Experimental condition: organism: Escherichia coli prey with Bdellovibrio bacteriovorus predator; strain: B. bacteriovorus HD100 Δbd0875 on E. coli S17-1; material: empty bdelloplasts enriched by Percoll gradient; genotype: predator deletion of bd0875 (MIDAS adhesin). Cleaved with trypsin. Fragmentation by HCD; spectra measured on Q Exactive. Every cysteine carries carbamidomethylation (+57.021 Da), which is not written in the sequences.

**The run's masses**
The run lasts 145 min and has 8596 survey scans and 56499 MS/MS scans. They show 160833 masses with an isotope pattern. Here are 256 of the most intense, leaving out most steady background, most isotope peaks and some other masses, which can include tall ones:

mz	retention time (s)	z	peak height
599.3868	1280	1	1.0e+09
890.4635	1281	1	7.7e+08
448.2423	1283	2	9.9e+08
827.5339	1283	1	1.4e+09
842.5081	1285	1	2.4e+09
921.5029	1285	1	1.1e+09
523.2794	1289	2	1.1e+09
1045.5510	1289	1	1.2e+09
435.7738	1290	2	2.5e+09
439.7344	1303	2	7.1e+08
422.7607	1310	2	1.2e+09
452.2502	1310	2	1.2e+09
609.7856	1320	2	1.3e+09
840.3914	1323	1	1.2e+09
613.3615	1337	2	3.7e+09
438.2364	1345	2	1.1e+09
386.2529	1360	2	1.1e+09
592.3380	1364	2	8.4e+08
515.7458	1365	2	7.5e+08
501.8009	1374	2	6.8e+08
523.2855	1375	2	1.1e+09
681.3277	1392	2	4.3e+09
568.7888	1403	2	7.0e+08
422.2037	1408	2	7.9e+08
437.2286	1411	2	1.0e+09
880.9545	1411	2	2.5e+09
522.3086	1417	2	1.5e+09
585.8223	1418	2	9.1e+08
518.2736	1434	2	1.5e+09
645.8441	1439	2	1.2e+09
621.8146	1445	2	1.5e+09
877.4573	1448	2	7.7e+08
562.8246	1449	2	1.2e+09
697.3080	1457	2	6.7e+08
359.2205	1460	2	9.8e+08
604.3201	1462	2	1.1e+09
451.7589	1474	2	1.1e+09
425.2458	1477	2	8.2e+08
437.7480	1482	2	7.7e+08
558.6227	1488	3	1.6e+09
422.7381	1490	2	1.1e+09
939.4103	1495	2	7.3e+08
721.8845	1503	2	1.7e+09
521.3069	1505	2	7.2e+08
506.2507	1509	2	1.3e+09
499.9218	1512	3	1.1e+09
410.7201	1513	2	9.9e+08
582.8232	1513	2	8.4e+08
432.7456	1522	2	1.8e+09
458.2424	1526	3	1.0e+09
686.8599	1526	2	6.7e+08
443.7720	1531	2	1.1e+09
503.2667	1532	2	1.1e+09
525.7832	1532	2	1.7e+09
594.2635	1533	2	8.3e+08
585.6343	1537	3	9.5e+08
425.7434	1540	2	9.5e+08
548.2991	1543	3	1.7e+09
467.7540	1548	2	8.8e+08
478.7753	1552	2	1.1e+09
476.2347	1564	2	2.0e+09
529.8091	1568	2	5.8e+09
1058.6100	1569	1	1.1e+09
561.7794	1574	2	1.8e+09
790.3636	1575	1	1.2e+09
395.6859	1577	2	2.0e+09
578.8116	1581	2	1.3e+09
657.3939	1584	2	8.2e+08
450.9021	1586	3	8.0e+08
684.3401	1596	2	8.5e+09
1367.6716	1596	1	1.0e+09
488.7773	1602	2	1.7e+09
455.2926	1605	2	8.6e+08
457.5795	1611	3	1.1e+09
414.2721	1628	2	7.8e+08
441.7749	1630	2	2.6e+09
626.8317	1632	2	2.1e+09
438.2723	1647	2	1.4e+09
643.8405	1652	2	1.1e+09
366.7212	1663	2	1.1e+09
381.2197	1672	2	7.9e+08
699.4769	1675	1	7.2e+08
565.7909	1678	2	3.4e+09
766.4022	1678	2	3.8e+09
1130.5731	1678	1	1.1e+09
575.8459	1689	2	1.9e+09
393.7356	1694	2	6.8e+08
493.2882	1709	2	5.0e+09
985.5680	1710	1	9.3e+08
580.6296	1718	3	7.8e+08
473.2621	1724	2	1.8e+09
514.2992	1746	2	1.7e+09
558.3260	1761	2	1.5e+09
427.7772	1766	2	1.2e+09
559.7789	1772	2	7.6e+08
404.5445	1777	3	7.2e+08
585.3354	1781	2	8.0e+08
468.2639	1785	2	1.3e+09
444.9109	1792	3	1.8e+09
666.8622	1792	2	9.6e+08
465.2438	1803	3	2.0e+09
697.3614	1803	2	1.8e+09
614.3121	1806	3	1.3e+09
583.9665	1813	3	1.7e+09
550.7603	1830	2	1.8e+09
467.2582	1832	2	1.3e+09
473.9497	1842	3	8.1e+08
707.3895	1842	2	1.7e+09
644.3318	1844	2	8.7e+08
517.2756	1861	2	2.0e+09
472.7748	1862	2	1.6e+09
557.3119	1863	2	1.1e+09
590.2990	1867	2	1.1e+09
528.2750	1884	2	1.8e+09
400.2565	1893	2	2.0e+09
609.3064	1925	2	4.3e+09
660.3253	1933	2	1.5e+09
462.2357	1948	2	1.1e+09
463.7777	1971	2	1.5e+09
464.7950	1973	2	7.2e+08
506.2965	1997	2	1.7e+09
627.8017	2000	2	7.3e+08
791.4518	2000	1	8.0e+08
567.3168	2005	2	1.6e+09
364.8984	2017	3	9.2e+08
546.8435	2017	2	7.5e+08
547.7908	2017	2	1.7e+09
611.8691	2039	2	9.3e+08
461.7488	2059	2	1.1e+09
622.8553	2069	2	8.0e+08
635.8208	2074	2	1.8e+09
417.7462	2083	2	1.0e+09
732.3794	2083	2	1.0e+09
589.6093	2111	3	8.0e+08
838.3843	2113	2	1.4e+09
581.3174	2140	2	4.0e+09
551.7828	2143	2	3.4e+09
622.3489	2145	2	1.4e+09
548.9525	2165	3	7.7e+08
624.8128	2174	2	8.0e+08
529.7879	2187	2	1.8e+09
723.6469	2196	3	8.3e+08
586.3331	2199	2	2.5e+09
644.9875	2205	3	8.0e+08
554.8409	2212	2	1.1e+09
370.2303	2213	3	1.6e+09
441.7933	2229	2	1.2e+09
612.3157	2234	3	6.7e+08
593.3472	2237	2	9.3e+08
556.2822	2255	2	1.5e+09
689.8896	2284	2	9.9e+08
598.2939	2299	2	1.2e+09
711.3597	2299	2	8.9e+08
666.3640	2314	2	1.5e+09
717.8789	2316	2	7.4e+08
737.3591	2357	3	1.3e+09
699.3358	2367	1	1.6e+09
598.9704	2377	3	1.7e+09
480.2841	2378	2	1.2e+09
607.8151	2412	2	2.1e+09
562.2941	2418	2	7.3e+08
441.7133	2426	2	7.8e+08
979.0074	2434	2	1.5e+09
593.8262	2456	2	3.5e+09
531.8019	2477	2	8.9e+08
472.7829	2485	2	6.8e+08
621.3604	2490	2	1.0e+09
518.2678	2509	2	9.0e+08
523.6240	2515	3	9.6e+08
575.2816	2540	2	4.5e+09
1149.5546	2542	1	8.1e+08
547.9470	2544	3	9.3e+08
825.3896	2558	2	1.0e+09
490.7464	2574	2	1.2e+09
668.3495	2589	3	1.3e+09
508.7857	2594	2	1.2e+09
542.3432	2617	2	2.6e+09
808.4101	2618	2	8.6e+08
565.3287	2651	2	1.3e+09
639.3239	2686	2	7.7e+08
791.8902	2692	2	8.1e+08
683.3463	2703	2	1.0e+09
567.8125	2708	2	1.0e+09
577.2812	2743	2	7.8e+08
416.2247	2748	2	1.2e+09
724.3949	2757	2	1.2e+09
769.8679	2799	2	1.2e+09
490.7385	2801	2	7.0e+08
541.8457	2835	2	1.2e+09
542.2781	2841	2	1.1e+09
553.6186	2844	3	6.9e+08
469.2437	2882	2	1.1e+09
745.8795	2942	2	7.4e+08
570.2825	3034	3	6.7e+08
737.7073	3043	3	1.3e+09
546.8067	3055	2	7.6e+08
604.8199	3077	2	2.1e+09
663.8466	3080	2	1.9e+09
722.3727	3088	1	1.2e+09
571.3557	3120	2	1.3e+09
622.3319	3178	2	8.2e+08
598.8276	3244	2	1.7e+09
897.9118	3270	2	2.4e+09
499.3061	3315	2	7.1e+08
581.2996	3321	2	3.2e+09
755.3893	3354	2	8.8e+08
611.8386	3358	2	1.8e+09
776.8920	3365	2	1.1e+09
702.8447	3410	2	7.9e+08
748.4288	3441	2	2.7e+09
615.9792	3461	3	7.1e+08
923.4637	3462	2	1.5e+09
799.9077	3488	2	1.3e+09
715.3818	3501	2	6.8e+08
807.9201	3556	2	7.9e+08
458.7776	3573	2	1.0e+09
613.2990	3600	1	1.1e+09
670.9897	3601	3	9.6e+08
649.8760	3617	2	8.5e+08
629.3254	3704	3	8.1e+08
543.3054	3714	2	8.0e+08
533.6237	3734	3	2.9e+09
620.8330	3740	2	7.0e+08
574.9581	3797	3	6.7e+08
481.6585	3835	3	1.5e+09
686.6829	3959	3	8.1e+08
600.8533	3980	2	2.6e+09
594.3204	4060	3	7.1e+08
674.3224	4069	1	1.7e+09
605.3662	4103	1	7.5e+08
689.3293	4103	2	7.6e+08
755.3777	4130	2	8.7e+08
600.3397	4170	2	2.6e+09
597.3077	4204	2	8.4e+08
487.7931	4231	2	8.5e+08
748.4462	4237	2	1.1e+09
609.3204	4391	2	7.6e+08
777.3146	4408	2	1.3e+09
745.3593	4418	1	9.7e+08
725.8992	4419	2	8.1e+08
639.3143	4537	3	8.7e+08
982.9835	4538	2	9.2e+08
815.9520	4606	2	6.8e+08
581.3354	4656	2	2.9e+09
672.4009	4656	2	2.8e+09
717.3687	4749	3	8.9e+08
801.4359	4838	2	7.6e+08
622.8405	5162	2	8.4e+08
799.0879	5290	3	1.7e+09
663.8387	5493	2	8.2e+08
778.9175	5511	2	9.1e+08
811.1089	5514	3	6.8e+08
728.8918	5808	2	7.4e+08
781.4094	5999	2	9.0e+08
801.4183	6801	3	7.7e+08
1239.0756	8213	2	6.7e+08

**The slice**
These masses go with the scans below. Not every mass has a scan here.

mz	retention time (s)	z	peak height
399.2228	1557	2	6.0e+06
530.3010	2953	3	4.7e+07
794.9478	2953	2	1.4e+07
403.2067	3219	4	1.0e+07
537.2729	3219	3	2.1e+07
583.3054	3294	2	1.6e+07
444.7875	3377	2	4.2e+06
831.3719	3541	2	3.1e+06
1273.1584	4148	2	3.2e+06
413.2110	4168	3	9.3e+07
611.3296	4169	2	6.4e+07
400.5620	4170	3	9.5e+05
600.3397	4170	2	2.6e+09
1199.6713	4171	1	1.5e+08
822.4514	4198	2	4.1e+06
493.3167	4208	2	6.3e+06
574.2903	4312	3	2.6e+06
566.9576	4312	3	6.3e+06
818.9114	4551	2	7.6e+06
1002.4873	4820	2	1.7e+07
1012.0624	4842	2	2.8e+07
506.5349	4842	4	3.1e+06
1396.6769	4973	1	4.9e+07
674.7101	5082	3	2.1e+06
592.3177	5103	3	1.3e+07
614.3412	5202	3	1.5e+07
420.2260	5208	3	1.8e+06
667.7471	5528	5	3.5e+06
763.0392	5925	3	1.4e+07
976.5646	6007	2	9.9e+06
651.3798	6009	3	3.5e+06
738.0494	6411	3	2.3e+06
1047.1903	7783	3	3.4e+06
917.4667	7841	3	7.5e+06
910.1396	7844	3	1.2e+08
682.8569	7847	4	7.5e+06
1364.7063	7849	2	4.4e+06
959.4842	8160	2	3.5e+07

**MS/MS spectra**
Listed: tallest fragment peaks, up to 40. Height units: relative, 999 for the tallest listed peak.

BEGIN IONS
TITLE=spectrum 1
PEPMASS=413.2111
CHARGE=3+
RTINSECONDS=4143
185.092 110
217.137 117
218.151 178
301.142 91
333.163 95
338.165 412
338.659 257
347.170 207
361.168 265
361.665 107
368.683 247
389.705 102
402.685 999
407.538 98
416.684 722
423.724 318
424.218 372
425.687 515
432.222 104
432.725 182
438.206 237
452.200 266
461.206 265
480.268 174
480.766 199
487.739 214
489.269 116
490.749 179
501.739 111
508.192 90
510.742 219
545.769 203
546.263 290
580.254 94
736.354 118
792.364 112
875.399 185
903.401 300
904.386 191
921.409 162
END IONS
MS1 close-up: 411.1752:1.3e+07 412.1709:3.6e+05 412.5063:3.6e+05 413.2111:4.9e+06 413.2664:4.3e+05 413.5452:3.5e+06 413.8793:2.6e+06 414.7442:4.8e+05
Assigned peaks:
* 218.151 = y2 +AK
* 432.725 = y8++
* 489.269 = y9++ +L
* 921.409 = b8
* 423.724 = y8-H2O++
* 424.218 = y8-NH3++
* 480.268 = y9-H2O++
* 480.766 = y9-NH3++
* 903.401 = b8-H2O
* 407.538 = parent-NH3+++
First choice: EMLPVLEAVAK plus a calcium ion in place of two protons (+37.947 Da), site not determined 30% / something unlisted 70%

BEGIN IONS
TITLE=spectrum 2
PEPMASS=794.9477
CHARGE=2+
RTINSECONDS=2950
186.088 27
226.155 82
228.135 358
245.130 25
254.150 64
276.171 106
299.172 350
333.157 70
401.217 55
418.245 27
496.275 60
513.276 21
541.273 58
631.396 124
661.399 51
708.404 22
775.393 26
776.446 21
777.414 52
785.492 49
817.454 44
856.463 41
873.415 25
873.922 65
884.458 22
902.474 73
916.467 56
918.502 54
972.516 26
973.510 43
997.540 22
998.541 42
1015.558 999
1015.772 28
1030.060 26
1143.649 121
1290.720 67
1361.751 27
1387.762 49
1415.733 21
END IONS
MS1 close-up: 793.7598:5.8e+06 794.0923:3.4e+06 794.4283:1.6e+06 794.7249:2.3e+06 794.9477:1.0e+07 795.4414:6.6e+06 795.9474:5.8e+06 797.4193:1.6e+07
Assigned peaks:
* 631.396 = y5
* 817.454 = y7 +AD
* 918.502 = y8 +T
* 1015.558 = y9 +P
* 1143.649 = y10 +K
* 1290.720 = y11 +F
* 1361.751 = y12 +A
* 228.135 = b2 +IN
* 299.172 = b3 +A
* 997.540 = y9-H2O
* 998.541 = y9-NH3
* 186.088 = int NA
* 226.155 = int KP
* 245.130 = int PF
* 276.171 = int FK
* 333.157 = int NAF
* 541.273 = int PTADR
First choice: INAFKPTADRPFVL 99%

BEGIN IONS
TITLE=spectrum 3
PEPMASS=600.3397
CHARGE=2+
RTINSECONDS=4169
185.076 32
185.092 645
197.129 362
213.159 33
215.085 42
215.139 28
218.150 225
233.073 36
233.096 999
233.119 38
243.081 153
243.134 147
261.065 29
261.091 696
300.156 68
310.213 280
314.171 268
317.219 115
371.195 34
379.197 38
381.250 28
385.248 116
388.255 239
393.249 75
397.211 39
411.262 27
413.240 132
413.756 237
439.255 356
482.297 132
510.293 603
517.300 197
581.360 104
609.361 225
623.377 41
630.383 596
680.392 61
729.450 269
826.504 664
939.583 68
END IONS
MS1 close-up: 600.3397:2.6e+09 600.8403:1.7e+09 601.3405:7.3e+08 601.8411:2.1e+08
Assigned peaks:
* 218.150 = y2 +AK
* 317.219 = y3 +V
* 388.255 = y4 +A
* 517.300 = y5 +E
* 630.383 = y6 +L
* 729.450 = y7 +V
* 826.504 = y8 +P
* 413.756 = y8++
* 939.583 = y9 +L
* 261.091 = b2 +EM
* 243.081 = b2-H2O
* 233.096 = a2
* 197.129 = int PV
* 213.159 = int VL
* 215.139 = int LE-CO
* 243.134 = int LE
* 300.156 = int EAV
* 310.213 = int LPV
* 314.171 = int LEA
* 371.195 = int EAVA
* 413.240 = int VLEA
* 439.255 = int PVLE
* 510.293 = int PVLEA
* 609.361 = int PVLEAV
First choice: EMLPVLEAVAK 99%

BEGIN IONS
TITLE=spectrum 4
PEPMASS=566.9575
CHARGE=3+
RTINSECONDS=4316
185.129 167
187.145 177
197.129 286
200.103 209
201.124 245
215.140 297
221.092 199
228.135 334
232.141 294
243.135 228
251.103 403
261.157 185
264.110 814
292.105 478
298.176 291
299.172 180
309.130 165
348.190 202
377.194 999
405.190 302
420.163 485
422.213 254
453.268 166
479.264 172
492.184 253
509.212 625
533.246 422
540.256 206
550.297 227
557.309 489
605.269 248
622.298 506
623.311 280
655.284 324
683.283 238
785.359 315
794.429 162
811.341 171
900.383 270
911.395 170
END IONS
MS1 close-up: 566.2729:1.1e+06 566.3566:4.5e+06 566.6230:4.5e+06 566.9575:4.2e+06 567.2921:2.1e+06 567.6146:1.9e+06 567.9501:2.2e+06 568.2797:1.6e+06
Assigned peaks:
* 232.141 = y2 +GR
* 243.135 = b2 +LE
* 215.140 = a2
First choice: LELINPPEEAFVDGR 45% / something unlisted 55%

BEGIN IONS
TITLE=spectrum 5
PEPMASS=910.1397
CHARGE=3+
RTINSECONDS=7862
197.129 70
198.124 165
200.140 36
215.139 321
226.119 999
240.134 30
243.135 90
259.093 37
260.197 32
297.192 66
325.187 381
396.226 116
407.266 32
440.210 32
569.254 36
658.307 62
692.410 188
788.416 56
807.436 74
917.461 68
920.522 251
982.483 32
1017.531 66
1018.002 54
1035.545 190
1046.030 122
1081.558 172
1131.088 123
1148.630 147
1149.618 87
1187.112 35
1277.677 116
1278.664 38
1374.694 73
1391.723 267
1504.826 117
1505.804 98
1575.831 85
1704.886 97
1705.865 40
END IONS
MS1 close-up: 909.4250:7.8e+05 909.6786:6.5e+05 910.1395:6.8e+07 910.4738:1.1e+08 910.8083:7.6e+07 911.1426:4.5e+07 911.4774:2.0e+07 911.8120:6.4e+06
Assigned peaks:
* 260.197 = y2 +LK
* 407.266 = y3 +F
* 692.410 = y5 +RE
* 807.436 = y6 +D
* 920.522 = y7 +L
* 1035.545 = y8 +D
* 1148.630 = y9 +L
* 1277.677 = y10 +E
* 1391.723 = y11 +N
* 1504.826 = y12 +L
* 1575.831 = y13 +A
* 788.416 = y13++
* 1704.886 = y14 +E
* 917.461 = y15++ +E
* 1017.531 = y17++ +SL
* 1046.030 = y18++ +G
* 1081.558 = y19++ +A
* 1131.088 = y20++ +V
* 243.135 = b2 +EI
* 1374.694 = y11-NH3
* 215.139 = a2
* 198.124 = int PQ-CO
* 226.119 = int PQ
* 259.093 = int EE
* 325.187 = int PQV
* 396.226 = int PQVA
First choice: EIPQVAGSLEEALNELDLDREFLK 99%

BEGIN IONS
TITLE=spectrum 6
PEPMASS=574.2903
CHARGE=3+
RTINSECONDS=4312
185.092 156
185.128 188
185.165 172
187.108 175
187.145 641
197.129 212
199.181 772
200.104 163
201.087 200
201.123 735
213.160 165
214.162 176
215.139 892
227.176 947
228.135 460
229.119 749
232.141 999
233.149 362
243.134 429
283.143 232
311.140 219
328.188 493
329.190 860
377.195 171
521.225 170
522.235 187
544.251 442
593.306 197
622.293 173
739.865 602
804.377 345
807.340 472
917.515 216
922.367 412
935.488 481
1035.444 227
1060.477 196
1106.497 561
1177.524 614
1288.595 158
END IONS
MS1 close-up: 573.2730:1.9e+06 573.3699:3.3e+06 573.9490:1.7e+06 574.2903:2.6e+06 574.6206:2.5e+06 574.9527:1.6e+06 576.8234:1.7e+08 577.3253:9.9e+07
Assigned peaks:
* 232.141 = y2 +GR
* 593.306 = y5 +FVD
* 521.225 = y9++
* 739.865 = y13++
* 804.377 = y14++ +E
* 243.134 = b2 +LE
* 215.139 = a2
First choice: LELINPPEEAFVDGR + a sodium ion in place of a proton (+21.982 Da) (site open) 40% / something unlisted 60%

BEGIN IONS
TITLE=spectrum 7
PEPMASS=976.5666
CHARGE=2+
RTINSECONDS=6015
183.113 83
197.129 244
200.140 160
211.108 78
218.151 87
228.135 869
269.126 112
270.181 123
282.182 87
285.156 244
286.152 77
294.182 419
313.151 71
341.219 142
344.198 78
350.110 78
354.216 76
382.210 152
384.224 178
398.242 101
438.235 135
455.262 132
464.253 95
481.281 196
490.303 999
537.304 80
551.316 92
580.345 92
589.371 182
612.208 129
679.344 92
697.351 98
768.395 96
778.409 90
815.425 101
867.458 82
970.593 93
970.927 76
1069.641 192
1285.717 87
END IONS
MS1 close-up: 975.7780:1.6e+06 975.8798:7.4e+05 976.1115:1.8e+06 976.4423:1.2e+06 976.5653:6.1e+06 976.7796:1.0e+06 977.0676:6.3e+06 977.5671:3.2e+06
Assigned peaks:
* 294.182 = y2 +FK
* 490.303 = y4 +PV
* 589.371 = y5 +V
* 1069.641 = y10
* 1285.717 = y12 +DT
* 228.135 = b2 +IN
* 341.219 = b3 +I
* 398.242 = b4 +G
* 211.108 = b2-NH3
* 551.316 = b6-NH3
* 200.140 = a2
* 197.129 = int VP
* 269.126 = int PNG
* 270.181 = int IGV
* 285.156 = int NIG
* 313.151 = int TPN
* 344.198 = int PVF
* 382.210 = int PNGL
* 384.224 = int NIGV
* 481.281 = int PNGLV
* 580.345 = int PNGLVV
First choice: INIGVAVDTPNGLVVPVFK 90%

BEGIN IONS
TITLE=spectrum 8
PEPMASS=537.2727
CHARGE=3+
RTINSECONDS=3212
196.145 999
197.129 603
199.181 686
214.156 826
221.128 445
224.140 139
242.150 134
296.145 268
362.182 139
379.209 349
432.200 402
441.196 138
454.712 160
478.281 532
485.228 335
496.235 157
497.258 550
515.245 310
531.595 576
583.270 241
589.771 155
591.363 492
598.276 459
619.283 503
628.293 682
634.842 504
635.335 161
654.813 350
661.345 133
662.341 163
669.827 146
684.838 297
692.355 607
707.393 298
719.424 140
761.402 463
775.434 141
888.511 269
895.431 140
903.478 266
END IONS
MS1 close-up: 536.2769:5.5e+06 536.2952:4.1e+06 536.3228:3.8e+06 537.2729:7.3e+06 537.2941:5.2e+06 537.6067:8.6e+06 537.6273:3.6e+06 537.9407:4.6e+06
Assigned peaks:
* 379.209 = y3 +GFR
* 478.281 = y4 +V
* 591.363 = y5 +I
* 719.424 = y6 +Q
* 628.293 = y11++
* 684.838 = y12++ +L
* 242.150 = b2 +QI
* 619.283 = b5 +LPE[+37.9469]
* 362.182 = y3-NH3
* 903.478 = y8-NH3
* 224.140 = b2-H2O
* 214.156 = a2
* 531.595 = parent-NH3+++
First choice: QILPEANSQIVGFR, carrying a calcium ion in place of two protons (+37.947 Da) at an undetermined site 90%

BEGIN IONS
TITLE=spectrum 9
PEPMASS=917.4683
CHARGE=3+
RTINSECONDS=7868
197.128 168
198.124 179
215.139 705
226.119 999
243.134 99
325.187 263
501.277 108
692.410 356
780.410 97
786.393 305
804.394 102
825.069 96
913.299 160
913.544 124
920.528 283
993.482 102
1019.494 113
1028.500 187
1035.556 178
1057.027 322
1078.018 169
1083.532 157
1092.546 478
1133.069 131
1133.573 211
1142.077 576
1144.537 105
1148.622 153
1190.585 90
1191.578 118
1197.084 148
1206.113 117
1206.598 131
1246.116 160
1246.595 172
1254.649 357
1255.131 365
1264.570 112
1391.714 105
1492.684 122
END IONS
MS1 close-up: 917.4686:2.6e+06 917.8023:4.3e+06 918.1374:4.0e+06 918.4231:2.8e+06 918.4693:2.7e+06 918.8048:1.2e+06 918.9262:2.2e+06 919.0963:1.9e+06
Compared with scan 5, the neutral mass is about 21.99 Da heavier. The peaks in common include that scan's b2, y5, y7, y8, y9 and y11. Moved by the same mass, divided by the ion's charge: that scan's y18++ to 1057.027, y19++ to 1092.546, y20++ to 1142.077.
Assigned peaks:
* 692.410 = y5
* 920.528 = y7 +LD
* 1035.556 = y8 +D
* 1148.622 = y9 +L
* 1391.714 = y11 +NE
* 1028.500 = y17++
* 1057.027 = y18++ +G
* 1092.546 = y19++ +A
* 1142.077 = y20++ +V
* 1206.113 = y21++ +Q
* 1254.649 = y22++ +P
* 243.134 = b2 +EI
* 1246.595 = b12
* 1246.116 = b22++
* 1019.494 = y17-H2O++
* 1083.532 = y19-H2O++
* 1133.069 = y20-H2O++
* 1133.573 = y20-NH3++
* 1197.084 = y21-H2O++
* 215.139 = a2
* 198.124 = int PQ-CO
* 226.119 = int PQ
* 325.187 = int PQV
First choice: EIPQVAGSLEEALNELDLDREFLK, carrying a sodium ion in place of a proton (+21.982 Da) at an undetermined site 90%

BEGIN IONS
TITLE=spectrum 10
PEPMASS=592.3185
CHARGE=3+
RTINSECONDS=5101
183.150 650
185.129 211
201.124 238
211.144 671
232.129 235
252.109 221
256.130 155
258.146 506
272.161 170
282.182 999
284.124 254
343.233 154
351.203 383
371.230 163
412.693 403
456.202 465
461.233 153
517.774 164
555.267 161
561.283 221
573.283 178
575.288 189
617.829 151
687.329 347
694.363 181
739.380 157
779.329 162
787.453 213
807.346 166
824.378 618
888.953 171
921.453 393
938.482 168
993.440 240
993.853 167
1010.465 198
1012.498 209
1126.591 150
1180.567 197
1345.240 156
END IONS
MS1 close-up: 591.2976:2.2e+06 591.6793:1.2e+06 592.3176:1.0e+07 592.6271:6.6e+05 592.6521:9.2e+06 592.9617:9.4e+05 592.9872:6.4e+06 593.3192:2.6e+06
Assigned peaks:
* 232.129 = y2 +VN
* 573.283 = y5 +FGH
* 687.329 = y6 +N
* 824.378 = y7 +H
* 412.693 = y7++
* 1010.465 = y8 +W
* 1180.567 = y10 +GL
* 211.144 = b2 +LP
* 282.182 = b3 +A
* 807.346 = y7-NH3
* 993.440 = y8-NH3
* 183.150 = a2
* 185.129 = int AL
* 201.124 = int LS
* 252.109 = int HN
* 258.146 = int SLG
* 272.161 = int ALS
* 371.230 = int LSLG
* 456.202 = int HNFG
First choice: LPALSLGLWHNFGHVN 99%

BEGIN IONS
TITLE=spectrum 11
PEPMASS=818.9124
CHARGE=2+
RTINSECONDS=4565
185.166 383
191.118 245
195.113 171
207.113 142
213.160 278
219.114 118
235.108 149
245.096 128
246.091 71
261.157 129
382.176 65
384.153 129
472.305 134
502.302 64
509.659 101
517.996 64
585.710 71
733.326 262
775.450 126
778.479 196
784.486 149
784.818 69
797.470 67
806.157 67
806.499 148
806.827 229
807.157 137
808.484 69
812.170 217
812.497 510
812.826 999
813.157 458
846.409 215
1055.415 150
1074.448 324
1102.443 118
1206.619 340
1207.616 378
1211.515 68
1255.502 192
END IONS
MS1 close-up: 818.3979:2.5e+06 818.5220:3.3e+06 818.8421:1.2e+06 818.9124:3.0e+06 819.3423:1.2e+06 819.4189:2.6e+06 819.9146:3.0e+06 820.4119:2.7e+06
Assigned peaks:
* 261.157 = y2 +NK
* 733.326 = y6
* 846.409 = y7 +L
* 213.160 = b2 +VL
* 185.166 = a2
First choice: VLYAMNVLGNDWNK 90%

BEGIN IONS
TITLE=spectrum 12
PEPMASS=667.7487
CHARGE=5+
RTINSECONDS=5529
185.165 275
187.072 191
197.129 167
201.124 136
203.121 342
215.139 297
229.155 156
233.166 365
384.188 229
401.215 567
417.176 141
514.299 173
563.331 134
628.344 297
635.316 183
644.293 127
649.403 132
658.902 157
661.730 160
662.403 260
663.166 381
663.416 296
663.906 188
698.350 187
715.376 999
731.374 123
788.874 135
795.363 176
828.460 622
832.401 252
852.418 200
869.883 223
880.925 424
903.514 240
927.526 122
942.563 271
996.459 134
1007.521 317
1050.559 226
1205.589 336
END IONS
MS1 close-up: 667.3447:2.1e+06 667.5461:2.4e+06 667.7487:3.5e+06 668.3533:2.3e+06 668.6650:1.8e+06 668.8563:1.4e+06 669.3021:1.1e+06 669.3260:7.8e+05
Assigned peaks:
* 401.215 = y3 +PER
* 514.299 = y4 +L
* 628.344 = y5 +N
* 715.376 = y6 +S
* 828.460 = y7 +I
* 927.526 = y8 +V
* 649.403 = b6
* 1007.521 = b9 +NDE
* 384.188 = y3-NH3
* 698.350 = y6-NH3
* 185.165 = a2
First choice: LVSVHINDEPWTAWKEEEGALVISNLPER isolated at M+3 90%

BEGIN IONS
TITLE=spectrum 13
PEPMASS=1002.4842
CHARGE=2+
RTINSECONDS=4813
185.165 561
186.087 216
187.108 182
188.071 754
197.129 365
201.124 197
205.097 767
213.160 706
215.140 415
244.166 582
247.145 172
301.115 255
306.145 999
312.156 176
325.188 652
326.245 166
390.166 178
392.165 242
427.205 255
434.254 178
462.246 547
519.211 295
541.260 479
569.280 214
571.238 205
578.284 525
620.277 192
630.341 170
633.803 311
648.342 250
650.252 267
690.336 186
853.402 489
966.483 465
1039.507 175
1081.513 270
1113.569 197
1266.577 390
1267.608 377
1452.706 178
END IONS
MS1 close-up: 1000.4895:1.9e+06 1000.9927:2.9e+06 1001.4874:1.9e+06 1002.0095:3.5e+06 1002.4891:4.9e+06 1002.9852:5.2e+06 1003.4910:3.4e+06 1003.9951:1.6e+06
Assigned peaks:
* 205.097 = y1 +W
* 306.145 = y2 +T
* 187.108 = b2 +SV
* 648.342 = b6
* 1039.507 = b9 +PMY
* 1267.608 = b11 +ID
* 1452.706 = b13 +GQ
* 630.341 = b6-H2O
* 301.115 = int DGQ
* 325.188 = int PVQ
* 392.165 = int PMY
* 462.246 = int PVQH
* 620.277 = int PMYID
* 690.336 = int PVQHPM
First choice: SVPVQHPMYIDGQFVTW 90%

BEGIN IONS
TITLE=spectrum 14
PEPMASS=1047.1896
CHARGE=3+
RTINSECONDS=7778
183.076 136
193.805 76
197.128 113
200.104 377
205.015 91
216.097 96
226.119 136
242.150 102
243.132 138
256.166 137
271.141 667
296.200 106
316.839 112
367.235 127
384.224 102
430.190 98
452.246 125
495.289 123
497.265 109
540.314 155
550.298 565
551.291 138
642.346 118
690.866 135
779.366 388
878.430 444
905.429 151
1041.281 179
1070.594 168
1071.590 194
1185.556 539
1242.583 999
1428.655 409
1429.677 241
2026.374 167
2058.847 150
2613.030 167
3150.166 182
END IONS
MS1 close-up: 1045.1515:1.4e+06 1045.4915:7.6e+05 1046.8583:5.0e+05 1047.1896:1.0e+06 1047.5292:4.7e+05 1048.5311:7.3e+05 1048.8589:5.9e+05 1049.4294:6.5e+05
Assigned peaks:
* 550.298 = y4
* 779.366 = y6 +ND
* 878.430 = y7 +V
* 1185.556 = y10 +GSY
* 1242.583 = y11 +G
* 1428.655 = y12 +W
* 200.104 = b2 +AQ
* 271.141 = b3 +A
* 384.224 = b4 +L
* 540.314 = b6 +GV
* 183.076 = b2-NH3
* 216.097 = int NT
* 242.150 = int ALG
* 430.190 = int SIND
First choice: AQALGVSINDINTTLGAAWGGSYVNDFIDR isolated at M+1 85% / something unlisted 15%

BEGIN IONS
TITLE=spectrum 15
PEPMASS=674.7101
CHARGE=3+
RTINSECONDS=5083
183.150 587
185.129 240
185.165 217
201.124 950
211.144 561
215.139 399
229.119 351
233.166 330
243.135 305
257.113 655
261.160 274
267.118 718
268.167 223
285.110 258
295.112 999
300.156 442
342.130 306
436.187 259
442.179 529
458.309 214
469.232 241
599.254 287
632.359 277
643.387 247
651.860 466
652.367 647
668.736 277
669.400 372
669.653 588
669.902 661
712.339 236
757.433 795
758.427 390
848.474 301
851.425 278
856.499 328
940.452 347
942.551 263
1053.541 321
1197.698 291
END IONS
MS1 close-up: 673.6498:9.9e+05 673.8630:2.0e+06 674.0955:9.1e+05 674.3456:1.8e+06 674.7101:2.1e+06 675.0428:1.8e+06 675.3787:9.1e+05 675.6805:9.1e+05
Assigned peaks:
* 458.309 = y4
* 643.387 = y6 +NA
* 757.433 = y7 +N
* 856.499 = y8 +V
* 1197.698 = y11 +DIL
* 712.339 = b7
* 940.452 = b9 +ID
* 1053.541 = b10 +I
First choice: AVAEFGHIDILVNNAGLIR 90%

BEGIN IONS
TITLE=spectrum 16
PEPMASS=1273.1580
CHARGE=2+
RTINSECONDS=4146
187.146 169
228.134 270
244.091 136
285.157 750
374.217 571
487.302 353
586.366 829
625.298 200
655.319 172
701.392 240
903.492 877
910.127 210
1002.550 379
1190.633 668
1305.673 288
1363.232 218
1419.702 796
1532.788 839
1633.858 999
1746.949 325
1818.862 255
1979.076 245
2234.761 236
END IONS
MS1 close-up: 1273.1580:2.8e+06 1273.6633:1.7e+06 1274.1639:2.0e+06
Assigned peaks:
* 374.217 = y3 +AQR
* 487.302 = y4 +I
* 586.366 = y5 +V
* 701.392 = y6 +D
* 903.492 = y8 +TT
* 1002.550 = y9 +V
* 1190.633 = y11 +ST
* 1305.673 = y12 +D
* 1419.702 = y13 +N
* 1532.788 = y14 +L
* 1633.858 = y15 +T
* 1746.949 = y16 +L
* 285.157 = b3 +AVN
* 228.134 = int NL
* 244.091 = int NE
First choice: AVNLNEGTLTLNDSTVTTDVIAQR 99%

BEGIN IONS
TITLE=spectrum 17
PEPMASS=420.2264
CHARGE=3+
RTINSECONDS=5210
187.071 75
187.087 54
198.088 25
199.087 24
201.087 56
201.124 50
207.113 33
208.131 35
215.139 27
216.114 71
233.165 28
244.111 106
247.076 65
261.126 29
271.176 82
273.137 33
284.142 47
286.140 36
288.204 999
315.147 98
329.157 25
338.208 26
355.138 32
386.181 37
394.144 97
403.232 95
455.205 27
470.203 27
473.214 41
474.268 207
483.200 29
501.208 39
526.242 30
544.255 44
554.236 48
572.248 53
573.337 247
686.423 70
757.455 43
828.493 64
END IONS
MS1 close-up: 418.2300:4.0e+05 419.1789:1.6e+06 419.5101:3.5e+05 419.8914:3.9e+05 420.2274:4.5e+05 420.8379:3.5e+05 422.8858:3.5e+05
Assigned peaks:
* 288.204 = y2 +LR
* 403.232 = y3 +D
* 474.268 = y4 +A
* 573.337 = y5 +V
* 686.423 = y6 +I
* 757.455 = y7 +A
* 828.493 = y8 +A
* 187.071 = b2 +GE
* 501.208 = b5 +GWA
* 572.248 = b6 +A
* 271.176 = y2-NH3
* 483.200 = b5-H2O
* 554.236 = b6-H2O
* 473.214 = a5
* 544.255 = a6
* 286.140 = int VAD
* 315.147 = int GWA
* 386.181 = int GWAA
First choice: GEGWAAIVADLR isolated at M+1 99%

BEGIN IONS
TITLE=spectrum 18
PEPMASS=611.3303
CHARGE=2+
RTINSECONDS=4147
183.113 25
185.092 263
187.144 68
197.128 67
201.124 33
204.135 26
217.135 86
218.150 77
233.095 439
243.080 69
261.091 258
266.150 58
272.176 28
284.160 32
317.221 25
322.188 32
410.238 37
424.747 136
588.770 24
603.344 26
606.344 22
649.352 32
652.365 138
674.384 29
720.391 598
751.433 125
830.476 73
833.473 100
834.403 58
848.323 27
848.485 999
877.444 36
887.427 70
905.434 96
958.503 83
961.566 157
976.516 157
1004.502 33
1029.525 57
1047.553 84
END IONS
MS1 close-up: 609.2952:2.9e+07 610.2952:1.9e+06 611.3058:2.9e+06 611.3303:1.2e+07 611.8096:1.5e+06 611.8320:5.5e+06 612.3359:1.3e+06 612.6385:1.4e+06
Against scan 3, the neutral mass is about 21.98 Da heavier. Shared peaks include that scan's b2, y2 and y3. Moved by the same mass, divided by the ion's charge: scan 3's y6 to 652.365, y7 to 751.433, y8 to 848.485, y8++ to 424.747, y9 to 961.566.
Assigned peaks:
* 218.150 = y2 +AK
* 317.221 = y3 +V
* 652.365 = y6 +LE[+21.9819]A
* 751.433 = y7 +V
* 848.485 = y8 +P
* 424.747 = y8++
* 961.566 = y9 +L
* 261.091 = b2 +EM
* 834.403 = b7
* 905.434 = b8 +A
* 1004.502 = b9 +V
* 201.124 = y2-NH3
* 830.476 = y8-H2O
* 243.080 = b2-H2O
* 887.427 = b8-H2O
* 233.095 = a2
* 877.444 = a8
* 976.516 = a9
* 197.128 = int PV
First choice: EMLPVLEAVAK with a sodium ion in place of a proton (+21.982 Da) (unlocalised) 90%

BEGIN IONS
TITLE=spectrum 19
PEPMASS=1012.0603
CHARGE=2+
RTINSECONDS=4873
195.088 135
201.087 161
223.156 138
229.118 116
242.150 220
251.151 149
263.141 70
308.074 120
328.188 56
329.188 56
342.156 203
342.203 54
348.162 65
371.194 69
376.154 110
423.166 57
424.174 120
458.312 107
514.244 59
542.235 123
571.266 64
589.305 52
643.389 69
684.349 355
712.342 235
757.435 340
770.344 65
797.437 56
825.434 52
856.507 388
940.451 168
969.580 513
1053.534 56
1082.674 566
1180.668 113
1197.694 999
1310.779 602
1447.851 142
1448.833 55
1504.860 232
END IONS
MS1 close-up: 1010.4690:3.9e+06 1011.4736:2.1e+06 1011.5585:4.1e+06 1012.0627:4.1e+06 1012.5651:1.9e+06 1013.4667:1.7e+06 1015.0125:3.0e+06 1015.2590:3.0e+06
Assigned peaks:
* 458.312 = y4
* 643.389 = y6 +NA
* 757.435 = y7 +N
* 856.507 = y8 +V
* 969.580 = y9 +L
* 1082.674 = y10 +I
* 1197.694 = y11 +D
* 1310.779 = y12 +I
* 1447.851 = y13 +H
* 1504.860 = y14 +G
* 242.150 = b3 +AVA
* 371.194 = b4 +E
* 712.342 = b7 +FGH
* 825.434 = b8 +I
* 940.451 = b9 +D
* 1053.534 = b10 +I
* 1180.668 = y11-NH3
* 684.349 = a7
* 195.088 = int GH
* 201.087 = int AE
* 223.156 = int HI-CO
* 229.118 = int ID
* 251.151 = int HI
* 342.156 = int FGH
* 342.203 = int IDI
First choice: AVAEFGHIDILVNNAGLIR isolated at M+1 99%

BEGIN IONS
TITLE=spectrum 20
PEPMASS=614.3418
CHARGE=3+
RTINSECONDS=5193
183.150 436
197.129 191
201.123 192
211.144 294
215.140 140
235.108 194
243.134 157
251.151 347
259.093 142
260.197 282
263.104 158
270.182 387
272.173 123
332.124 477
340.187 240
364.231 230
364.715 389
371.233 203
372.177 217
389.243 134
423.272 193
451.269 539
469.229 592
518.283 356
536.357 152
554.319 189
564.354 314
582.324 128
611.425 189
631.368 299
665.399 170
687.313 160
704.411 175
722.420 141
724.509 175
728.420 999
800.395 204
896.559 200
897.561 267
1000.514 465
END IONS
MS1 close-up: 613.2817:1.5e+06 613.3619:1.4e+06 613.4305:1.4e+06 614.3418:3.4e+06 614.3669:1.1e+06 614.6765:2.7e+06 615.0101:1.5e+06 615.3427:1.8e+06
Assigned peaks:
* 260.197 = y2 +LK
* 389.243 = y3 +E
* 518.283 = y4 +E
* 631.368 = y5 +L
* 728.420 = y6 +P
* 364.715 = y6++
* 201.123 = b2 +SL
* 451.269 = b4 +LH
* 564.354 = b5 +L
* 665.399 = b6 +T
* 722.420 = b7 +G
* 1000.514 = b9 +YD
* 371.233 = y3-H2O
* 704.411 = b7-H2O
* 423.272 = a4
* 536.357 = a5
* 183.150 = int LP-CO
* 197.129 = int LT-H2O
* 211.144 = int LP
* 215.140 = int LT
* 243.134 = int LE
* 251.151 = int LH
* 259.093 = int EE
* 340.187 = int PLE
* 372.177 = int LEE
* 469.229 = int PLEE
First choice: SLLHLTGYDLPLEELK 99%

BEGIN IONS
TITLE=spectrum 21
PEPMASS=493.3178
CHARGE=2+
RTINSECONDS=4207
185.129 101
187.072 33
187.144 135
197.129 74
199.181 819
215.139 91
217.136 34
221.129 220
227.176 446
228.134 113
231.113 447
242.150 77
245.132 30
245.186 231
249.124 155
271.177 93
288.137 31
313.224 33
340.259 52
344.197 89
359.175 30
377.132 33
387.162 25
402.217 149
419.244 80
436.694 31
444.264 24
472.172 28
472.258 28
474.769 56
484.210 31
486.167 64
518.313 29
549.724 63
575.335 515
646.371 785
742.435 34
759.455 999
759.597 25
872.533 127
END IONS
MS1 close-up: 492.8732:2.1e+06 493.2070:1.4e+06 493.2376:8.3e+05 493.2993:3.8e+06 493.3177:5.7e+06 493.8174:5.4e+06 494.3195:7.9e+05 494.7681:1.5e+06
Assigned peaks:
* 419.244 = y3 +MLR
* 518.313 = y4 +V
* 575.335 = y5 +G
* 646.371 = y6 +A
* 759.455 = y7 +L
* 872.533 = y8 +L
* 227.176 = b2 +LL
* 340.259 = b3 +L
* 271.177 = y2-NH3
* 402.217 = y3-NH3
* 742.435 = y7-NH3
* 199.181 = a2
* 185.129 = int LA
* 217.136 = int ML-CO
* 228.134 = int AGV
* 242.150 = int LAG
* 245.132 = int ML
* 288.137 = int GVM
* 359.175 = int AGVM
First choice: LLLAGVMLR 99%

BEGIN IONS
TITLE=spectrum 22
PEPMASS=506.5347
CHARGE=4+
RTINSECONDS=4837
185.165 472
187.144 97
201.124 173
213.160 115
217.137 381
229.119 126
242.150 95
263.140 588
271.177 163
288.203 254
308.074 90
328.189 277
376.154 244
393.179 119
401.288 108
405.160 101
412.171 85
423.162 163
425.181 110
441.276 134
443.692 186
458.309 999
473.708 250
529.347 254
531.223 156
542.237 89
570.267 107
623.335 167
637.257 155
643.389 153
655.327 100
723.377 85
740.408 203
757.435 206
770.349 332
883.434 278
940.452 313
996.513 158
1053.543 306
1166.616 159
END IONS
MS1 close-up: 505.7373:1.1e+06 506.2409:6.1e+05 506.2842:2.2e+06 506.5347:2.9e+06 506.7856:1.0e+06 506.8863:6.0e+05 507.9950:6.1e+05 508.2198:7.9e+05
Assigned peaks:
* 288.203 = y2 +IR
* 401.288 = y3 +L
* 458.309 = y4 +G
* 529.347 = y5 +A
* 643.389 = y6 +N
* 757.435 = y7 +N
* 242.150 = b3 +AVA
* 940.452 = b9
* 1053.543 = b10 +I
* 1166.616 = b11 +L
* 271.177 = y2-NH3
* 740.408 = y7-NH3
First choice: AVAEFGHIDILVNNAGLIR isolated at M+1 99%

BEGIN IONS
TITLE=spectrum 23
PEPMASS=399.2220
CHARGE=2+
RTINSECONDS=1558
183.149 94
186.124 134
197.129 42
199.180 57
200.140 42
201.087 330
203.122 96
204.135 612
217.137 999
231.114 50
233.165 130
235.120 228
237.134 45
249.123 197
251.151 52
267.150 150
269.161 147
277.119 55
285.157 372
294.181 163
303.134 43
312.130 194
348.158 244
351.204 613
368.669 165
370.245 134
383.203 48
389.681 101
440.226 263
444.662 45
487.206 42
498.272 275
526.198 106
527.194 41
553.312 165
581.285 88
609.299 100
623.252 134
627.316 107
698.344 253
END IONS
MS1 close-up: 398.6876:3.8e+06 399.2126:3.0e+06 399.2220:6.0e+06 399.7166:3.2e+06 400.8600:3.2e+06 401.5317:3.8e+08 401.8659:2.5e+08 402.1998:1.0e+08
Assigned peaks:
* 269.161 = y2 +IH
* 383.203 = y3 +N
* 440.226 = y4 +G
* 553.312 = y5 +I
* 251.151 = y2-H2O
* 217.137 = a2
* 285.157 = int IGN
First choice: MIIGNIH 85% / something unlisted 15%

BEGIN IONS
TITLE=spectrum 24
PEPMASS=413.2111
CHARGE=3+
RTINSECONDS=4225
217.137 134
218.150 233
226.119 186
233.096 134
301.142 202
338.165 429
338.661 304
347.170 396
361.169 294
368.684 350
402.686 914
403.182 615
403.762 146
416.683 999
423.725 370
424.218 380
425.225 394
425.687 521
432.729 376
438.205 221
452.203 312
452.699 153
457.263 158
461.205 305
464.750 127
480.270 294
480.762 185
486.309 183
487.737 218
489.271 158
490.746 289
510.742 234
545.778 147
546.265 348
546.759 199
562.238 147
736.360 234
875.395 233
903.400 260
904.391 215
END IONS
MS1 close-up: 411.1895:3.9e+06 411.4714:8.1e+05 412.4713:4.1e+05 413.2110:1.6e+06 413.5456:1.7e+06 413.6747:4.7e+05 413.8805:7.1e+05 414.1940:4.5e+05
Assigned peaks:
* 218.150 = y2 +AK
* 432.729 = y8++
* 489.271 = y9++ +L
* 423.725 = y8-H2O++
* 424.218 = y8-NH3++
* 480.270 = y9-H2O++
* 480.762 = y9-NH3++
* 545.778 = y10-H2O++
* 903.400 = b8-H2O
* 233.096 = a2
First choice: EMLPVLEAVAK + a calcium ion in place of two protons (+37.947 Da) (site open) 30% / something unlisted 70%

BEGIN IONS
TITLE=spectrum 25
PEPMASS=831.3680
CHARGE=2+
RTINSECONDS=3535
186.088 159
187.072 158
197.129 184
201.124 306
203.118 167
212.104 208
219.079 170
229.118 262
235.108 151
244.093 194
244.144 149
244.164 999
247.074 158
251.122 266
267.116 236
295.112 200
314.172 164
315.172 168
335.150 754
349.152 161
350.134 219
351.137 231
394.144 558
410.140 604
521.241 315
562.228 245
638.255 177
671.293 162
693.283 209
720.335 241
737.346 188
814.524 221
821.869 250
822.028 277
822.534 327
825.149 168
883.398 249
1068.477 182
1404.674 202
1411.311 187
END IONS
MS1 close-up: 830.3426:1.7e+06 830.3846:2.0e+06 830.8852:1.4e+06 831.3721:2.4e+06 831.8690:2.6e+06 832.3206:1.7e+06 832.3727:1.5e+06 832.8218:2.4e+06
Assigned peaks:
* 521.241 = y5
* 720.335 = y7 +AQ
* 883.398 = y8 +Y
* 1068.477 = y10 +NA
* 295.112 = b2 +M[+15.9949]F
* 410.140 = b3 +D
* 267.116 = a2
First choice: M[+15.9949]FDLANAYAQGEGMK 90%

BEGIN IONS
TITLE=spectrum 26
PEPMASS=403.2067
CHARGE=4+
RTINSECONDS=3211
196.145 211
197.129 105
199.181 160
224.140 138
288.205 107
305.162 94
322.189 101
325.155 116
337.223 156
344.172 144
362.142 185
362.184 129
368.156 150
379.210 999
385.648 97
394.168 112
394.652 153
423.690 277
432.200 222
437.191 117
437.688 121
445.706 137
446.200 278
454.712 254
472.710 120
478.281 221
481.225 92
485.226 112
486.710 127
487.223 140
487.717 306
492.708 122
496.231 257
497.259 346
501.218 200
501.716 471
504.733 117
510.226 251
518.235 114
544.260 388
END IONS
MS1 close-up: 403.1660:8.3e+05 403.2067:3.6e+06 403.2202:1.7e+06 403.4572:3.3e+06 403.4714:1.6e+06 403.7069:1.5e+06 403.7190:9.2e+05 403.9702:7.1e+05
Assigned peaks:
* 322.189 = y2 +FR
* 379.210 = y3 +G
* 478.281 = y4 +V
* 305.162 = y2-NH3
* 362.184 = y3-NH3
* 224.140 = b2-H2O
* 337.223 = b3-H2O
First choice: QILPEANSQIVGFR with a calcium ion in place of two protons (+37.947 Da); the site is not settled 40% / something unlisted 60%

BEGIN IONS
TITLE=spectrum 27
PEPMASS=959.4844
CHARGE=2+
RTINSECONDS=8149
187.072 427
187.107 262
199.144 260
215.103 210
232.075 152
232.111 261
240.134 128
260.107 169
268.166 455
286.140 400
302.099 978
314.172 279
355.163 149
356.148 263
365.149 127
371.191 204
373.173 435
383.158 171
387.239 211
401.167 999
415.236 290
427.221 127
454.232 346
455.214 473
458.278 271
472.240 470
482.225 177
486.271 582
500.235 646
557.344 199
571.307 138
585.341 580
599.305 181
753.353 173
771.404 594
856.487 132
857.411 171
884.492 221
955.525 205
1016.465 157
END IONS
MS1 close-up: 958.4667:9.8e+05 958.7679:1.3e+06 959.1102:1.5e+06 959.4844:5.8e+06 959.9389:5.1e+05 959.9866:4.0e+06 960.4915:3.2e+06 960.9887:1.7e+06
Assigned peaks:
* 365.149 = y3 +CVS
* 187.072 = b2 +GE
* 302.099 = b3 +D
* 401.167 = b4 +V
* 500.235 = b5 +V
* 599.305 = b6 +V
* 187.107 = y2-H2O
* 383.158 = b4-H2O
* 482.225 = b5-H2O
* 373.173 = a4
* 472.240 = a5
* 571.307 = a6
* 268.166 = int PGL
* 286.140 = int VGE
* 314.172 = int DVV
* 371.191 = int GEIA
* 415.236 = int PGLF
* 486.271 = int PGLFA
* 585.341 = int PGLFAV
First choice: GEDVVVPGLFAVGEIACVS 70% / something unlisted 30%

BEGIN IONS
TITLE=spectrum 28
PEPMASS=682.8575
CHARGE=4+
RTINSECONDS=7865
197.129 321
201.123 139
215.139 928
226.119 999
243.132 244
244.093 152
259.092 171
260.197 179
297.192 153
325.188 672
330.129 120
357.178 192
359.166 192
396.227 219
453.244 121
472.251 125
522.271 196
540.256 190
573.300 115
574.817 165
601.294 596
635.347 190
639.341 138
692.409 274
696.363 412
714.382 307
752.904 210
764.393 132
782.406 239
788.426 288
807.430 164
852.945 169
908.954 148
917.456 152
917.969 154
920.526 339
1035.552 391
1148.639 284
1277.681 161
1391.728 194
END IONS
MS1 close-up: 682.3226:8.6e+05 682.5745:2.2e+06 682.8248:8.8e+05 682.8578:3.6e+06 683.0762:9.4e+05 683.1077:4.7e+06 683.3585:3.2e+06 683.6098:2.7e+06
Same neutral mass as scan 5, in a different charge state and at about the same time. The peaks in common include that scan's y6, y7, y8, y9, y10, y11, y13++ and y15++.
Assigned peaks:
* 260.197 = y2 +LK
* 692.409 = y5 +REF
* 807.430 = y6 +D
* 920.526 = y7 +L
* 1035.552 = y8 +D
* 1148.639 = y9 +L
* 574.817 = y9++
* 1277.681 = y10 +E
* 639.341 = y10++
* 1391.728 = y11 +N
* 696.363 = y11++
* 752.904 = y12++ +L
* 788.426 = y13++ +A
* 852.945 = y14++ +E
* 917.456 = y15++ +E
* 243.132 = b2 +EI
* 782.406 = b8
* 908.954 = y15-NH3++
* 764.393 = b8-H2O
* 215.139 = a2
* 201.123 = int SL
* 226.119 = int PQ
* 244.093 = int NE
* 259.092 = int EE
* 325.188 = int PQV
* 330.129 = int EEA
* 357.178 = int LNE
* 396.227 = int PQVA
* 453.244 = int PQVAG
First choice: EIPQVAGSLEEALNELDLDREFLK 99%

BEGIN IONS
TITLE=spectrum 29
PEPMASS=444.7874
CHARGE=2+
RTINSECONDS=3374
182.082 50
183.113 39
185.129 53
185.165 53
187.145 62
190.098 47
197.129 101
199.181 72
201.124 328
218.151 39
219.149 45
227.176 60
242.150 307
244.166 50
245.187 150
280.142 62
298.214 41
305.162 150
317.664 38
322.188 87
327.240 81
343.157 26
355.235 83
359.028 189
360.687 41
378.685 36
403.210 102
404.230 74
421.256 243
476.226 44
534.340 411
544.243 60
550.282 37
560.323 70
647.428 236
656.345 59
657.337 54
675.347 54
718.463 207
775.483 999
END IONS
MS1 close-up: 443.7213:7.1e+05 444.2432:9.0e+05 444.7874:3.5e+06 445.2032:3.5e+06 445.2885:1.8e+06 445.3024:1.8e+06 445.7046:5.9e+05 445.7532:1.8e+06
Assigned peaks:
* 322.188 = y2 +FR
* 421.256 = y3 +V
* 534.340 = y4 +I
* 647.428 = y5 +L
* 718.463 = y6 +A
* 775.483 = y7 +G
* 242.150 = b3 +IGA
* 355.235 = b4 +L
* 305.162 = y2-NH3
* 404.230 = y3-NH3
* 327.240 = a4
* 185.129 = int AL
* 199.181 = int LI-CO
* 227.176 = int LI
* 298.214 = int ALI
First choice: IGALIVFR 99%

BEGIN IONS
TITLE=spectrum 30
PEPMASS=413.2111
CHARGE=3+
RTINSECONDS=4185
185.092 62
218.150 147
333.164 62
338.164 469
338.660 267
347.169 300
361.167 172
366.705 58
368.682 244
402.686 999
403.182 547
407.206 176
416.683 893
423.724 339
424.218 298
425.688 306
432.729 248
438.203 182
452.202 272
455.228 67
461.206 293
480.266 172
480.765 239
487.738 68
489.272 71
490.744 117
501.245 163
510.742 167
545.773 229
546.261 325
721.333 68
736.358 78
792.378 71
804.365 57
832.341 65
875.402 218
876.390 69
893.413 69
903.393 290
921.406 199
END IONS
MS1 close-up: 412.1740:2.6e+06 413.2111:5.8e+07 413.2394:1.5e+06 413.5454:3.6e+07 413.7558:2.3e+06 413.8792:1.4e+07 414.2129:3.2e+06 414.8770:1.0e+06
Assigned peaks: none made
First choice: no confident match

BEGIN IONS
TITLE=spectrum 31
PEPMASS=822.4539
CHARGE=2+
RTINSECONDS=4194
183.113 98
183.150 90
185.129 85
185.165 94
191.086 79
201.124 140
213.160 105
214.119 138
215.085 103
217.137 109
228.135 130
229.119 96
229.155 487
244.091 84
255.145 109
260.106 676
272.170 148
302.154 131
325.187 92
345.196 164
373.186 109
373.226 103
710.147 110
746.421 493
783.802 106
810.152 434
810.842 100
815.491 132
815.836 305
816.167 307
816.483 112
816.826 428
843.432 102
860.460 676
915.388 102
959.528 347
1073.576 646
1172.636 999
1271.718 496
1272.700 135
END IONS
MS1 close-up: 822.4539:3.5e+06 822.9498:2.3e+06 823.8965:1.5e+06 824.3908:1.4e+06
Assigned peaks:
* 272.170 = y2 +PR
* 373.226 = y3 +T
* 746.421 = y6 +PLY
* 860.460 = y7 +N
* 959.528 = y8 +V
* 1073.576 = y9 +N
* 1172.636 = y10 +V
* 1271.718 = y11 +V
* 260.106 = b3 +AGM
* 373.186 = b4 +I
* 255.145 = y2-NH3
* 843.432 = y7-NH3
* 345.196 = a4
* 185.165 = int IV-CO
* 213.160 = int IV
* 214.119 = int VN
* 302.154 = int GMI
* 325.187 = int NPL
First choice: AGMIVVNVNPLYTPR 99%

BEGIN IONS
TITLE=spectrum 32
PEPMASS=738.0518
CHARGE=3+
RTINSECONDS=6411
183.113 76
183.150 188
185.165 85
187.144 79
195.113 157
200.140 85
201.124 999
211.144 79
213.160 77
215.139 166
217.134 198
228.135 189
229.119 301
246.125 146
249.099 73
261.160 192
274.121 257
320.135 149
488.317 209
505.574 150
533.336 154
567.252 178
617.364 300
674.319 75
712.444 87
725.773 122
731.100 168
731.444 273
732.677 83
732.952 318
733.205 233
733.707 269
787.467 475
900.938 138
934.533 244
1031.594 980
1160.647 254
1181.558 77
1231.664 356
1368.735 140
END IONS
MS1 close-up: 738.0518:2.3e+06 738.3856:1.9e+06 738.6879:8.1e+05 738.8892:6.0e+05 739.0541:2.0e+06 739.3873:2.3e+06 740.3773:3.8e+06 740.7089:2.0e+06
Assigned peaks:
* 488.317 = y4
* 617.364 = y5 +E
* 787.467 = y7 +GI
* 934.533 = y8 +F
* 1031.594 = y9 +P
* 1160.647 = y10 +E
* 1231.664 = y11 +A
* 1368.735 = y12 +H
* 229.119 = b2 +DL
* 1181.558 = b10
* 712.444 = y6-H2O
* 201.124 = a2
* 187.144 = int IT-CO
* 215.139 = int IT
* 246.125 = int SW-CO
* 274.121 = int SW
First choice: DLSWITQHAEPFGIEITVR 99%

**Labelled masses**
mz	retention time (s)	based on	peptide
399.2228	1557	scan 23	MIIGNIH
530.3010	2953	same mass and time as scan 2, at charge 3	INAFKPTADRPFVL
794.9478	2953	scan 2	INAFKPTADRPFVL
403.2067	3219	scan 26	QILPEANSQIVGFR plus a calcium ion in place of two protons (+37.947 Da), site not determined (only a guess)
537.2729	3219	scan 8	QILPEANSQIVGFR with a calcium ion in place of two protons (+37.947 Da); the site is not settled
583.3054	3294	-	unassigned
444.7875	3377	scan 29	IGALIVFR
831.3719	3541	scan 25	M[+15.9949]FDLANAYAQGEGMK
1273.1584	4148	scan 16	AVNLNEGTLTLNDSTVTTDVIAQR
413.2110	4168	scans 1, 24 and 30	EMLPVLEAVAK with a calcium ion in place of two protons (+37.947 Da) (unlocalised) (only a guess)
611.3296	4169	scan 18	EMLPVLEAVAK, carrying a sodium ion in place of a proton (+21.982 Da) at an undetermined site
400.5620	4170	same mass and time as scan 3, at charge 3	EMLPVLEAVAK
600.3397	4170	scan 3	EMLPVLEAVAK
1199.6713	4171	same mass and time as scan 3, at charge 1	EMLPVLEAVAK
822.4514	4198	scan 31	AGMIVVNVNPLYTPR
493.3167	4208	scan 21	LLLAGVMLR
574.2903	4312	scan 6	LELINPPEEAFVDGR plus a sodium ion in place of a proton (+21.982 Da), site not determined (only a guess)
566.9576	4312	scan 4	LELINPPEEAFVDGR (only a guess)
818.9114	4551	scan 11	VLYAMNVLGNDWNK
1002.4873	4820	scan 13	SVPVQHPMYIDGQFVTW
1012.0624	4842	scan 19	AVAEFGHIDILVNNAGLIR isolated at M+1
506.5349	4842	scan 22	AVAEFGHIDILVNNAGLIR isolated at M+1
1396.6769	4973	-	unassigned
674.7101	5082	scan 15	AVAEFGHIDILVNNAGLIR
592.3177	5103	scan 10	LPALSLGLWHNFGHVN
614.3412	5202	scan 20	SLLHLTGYDLPLEELK
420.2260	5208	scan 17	GEGWAAIVADLR isolated at M+1
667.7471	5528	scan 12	LVSVHINDEPWTAWKEEEGALVISNLPER isolated at M+3
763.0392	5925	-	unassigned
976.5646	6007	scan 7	INIGVAVDTPNGLVVPVFK
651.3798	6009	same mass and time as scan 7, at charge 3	INIGVAVDTPNGLVVPVFK
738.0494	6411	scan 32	DLSWITQHAEPFGIEITVR
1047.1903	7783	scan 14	AQALGVSINDINTTLGAAWGGSYVNDFIDR isolated at M+1
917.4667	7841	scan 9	EIPQVAGSLEEALNELDLDREFLK with a sodium ion in place of a proton (+21.982 Da) (unlocalised)
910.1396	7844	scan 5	EIPQVAGSLEEALNELDLDREFLK
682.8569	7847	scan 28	EIPQVAGSLEEALNELDLDREFLK
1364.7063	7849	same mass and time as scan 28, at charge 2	EIPQVAGSLEEALNELDLDREFLK
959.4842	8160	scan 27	GEDVVVPGLFAVGEIACVS (uncertain)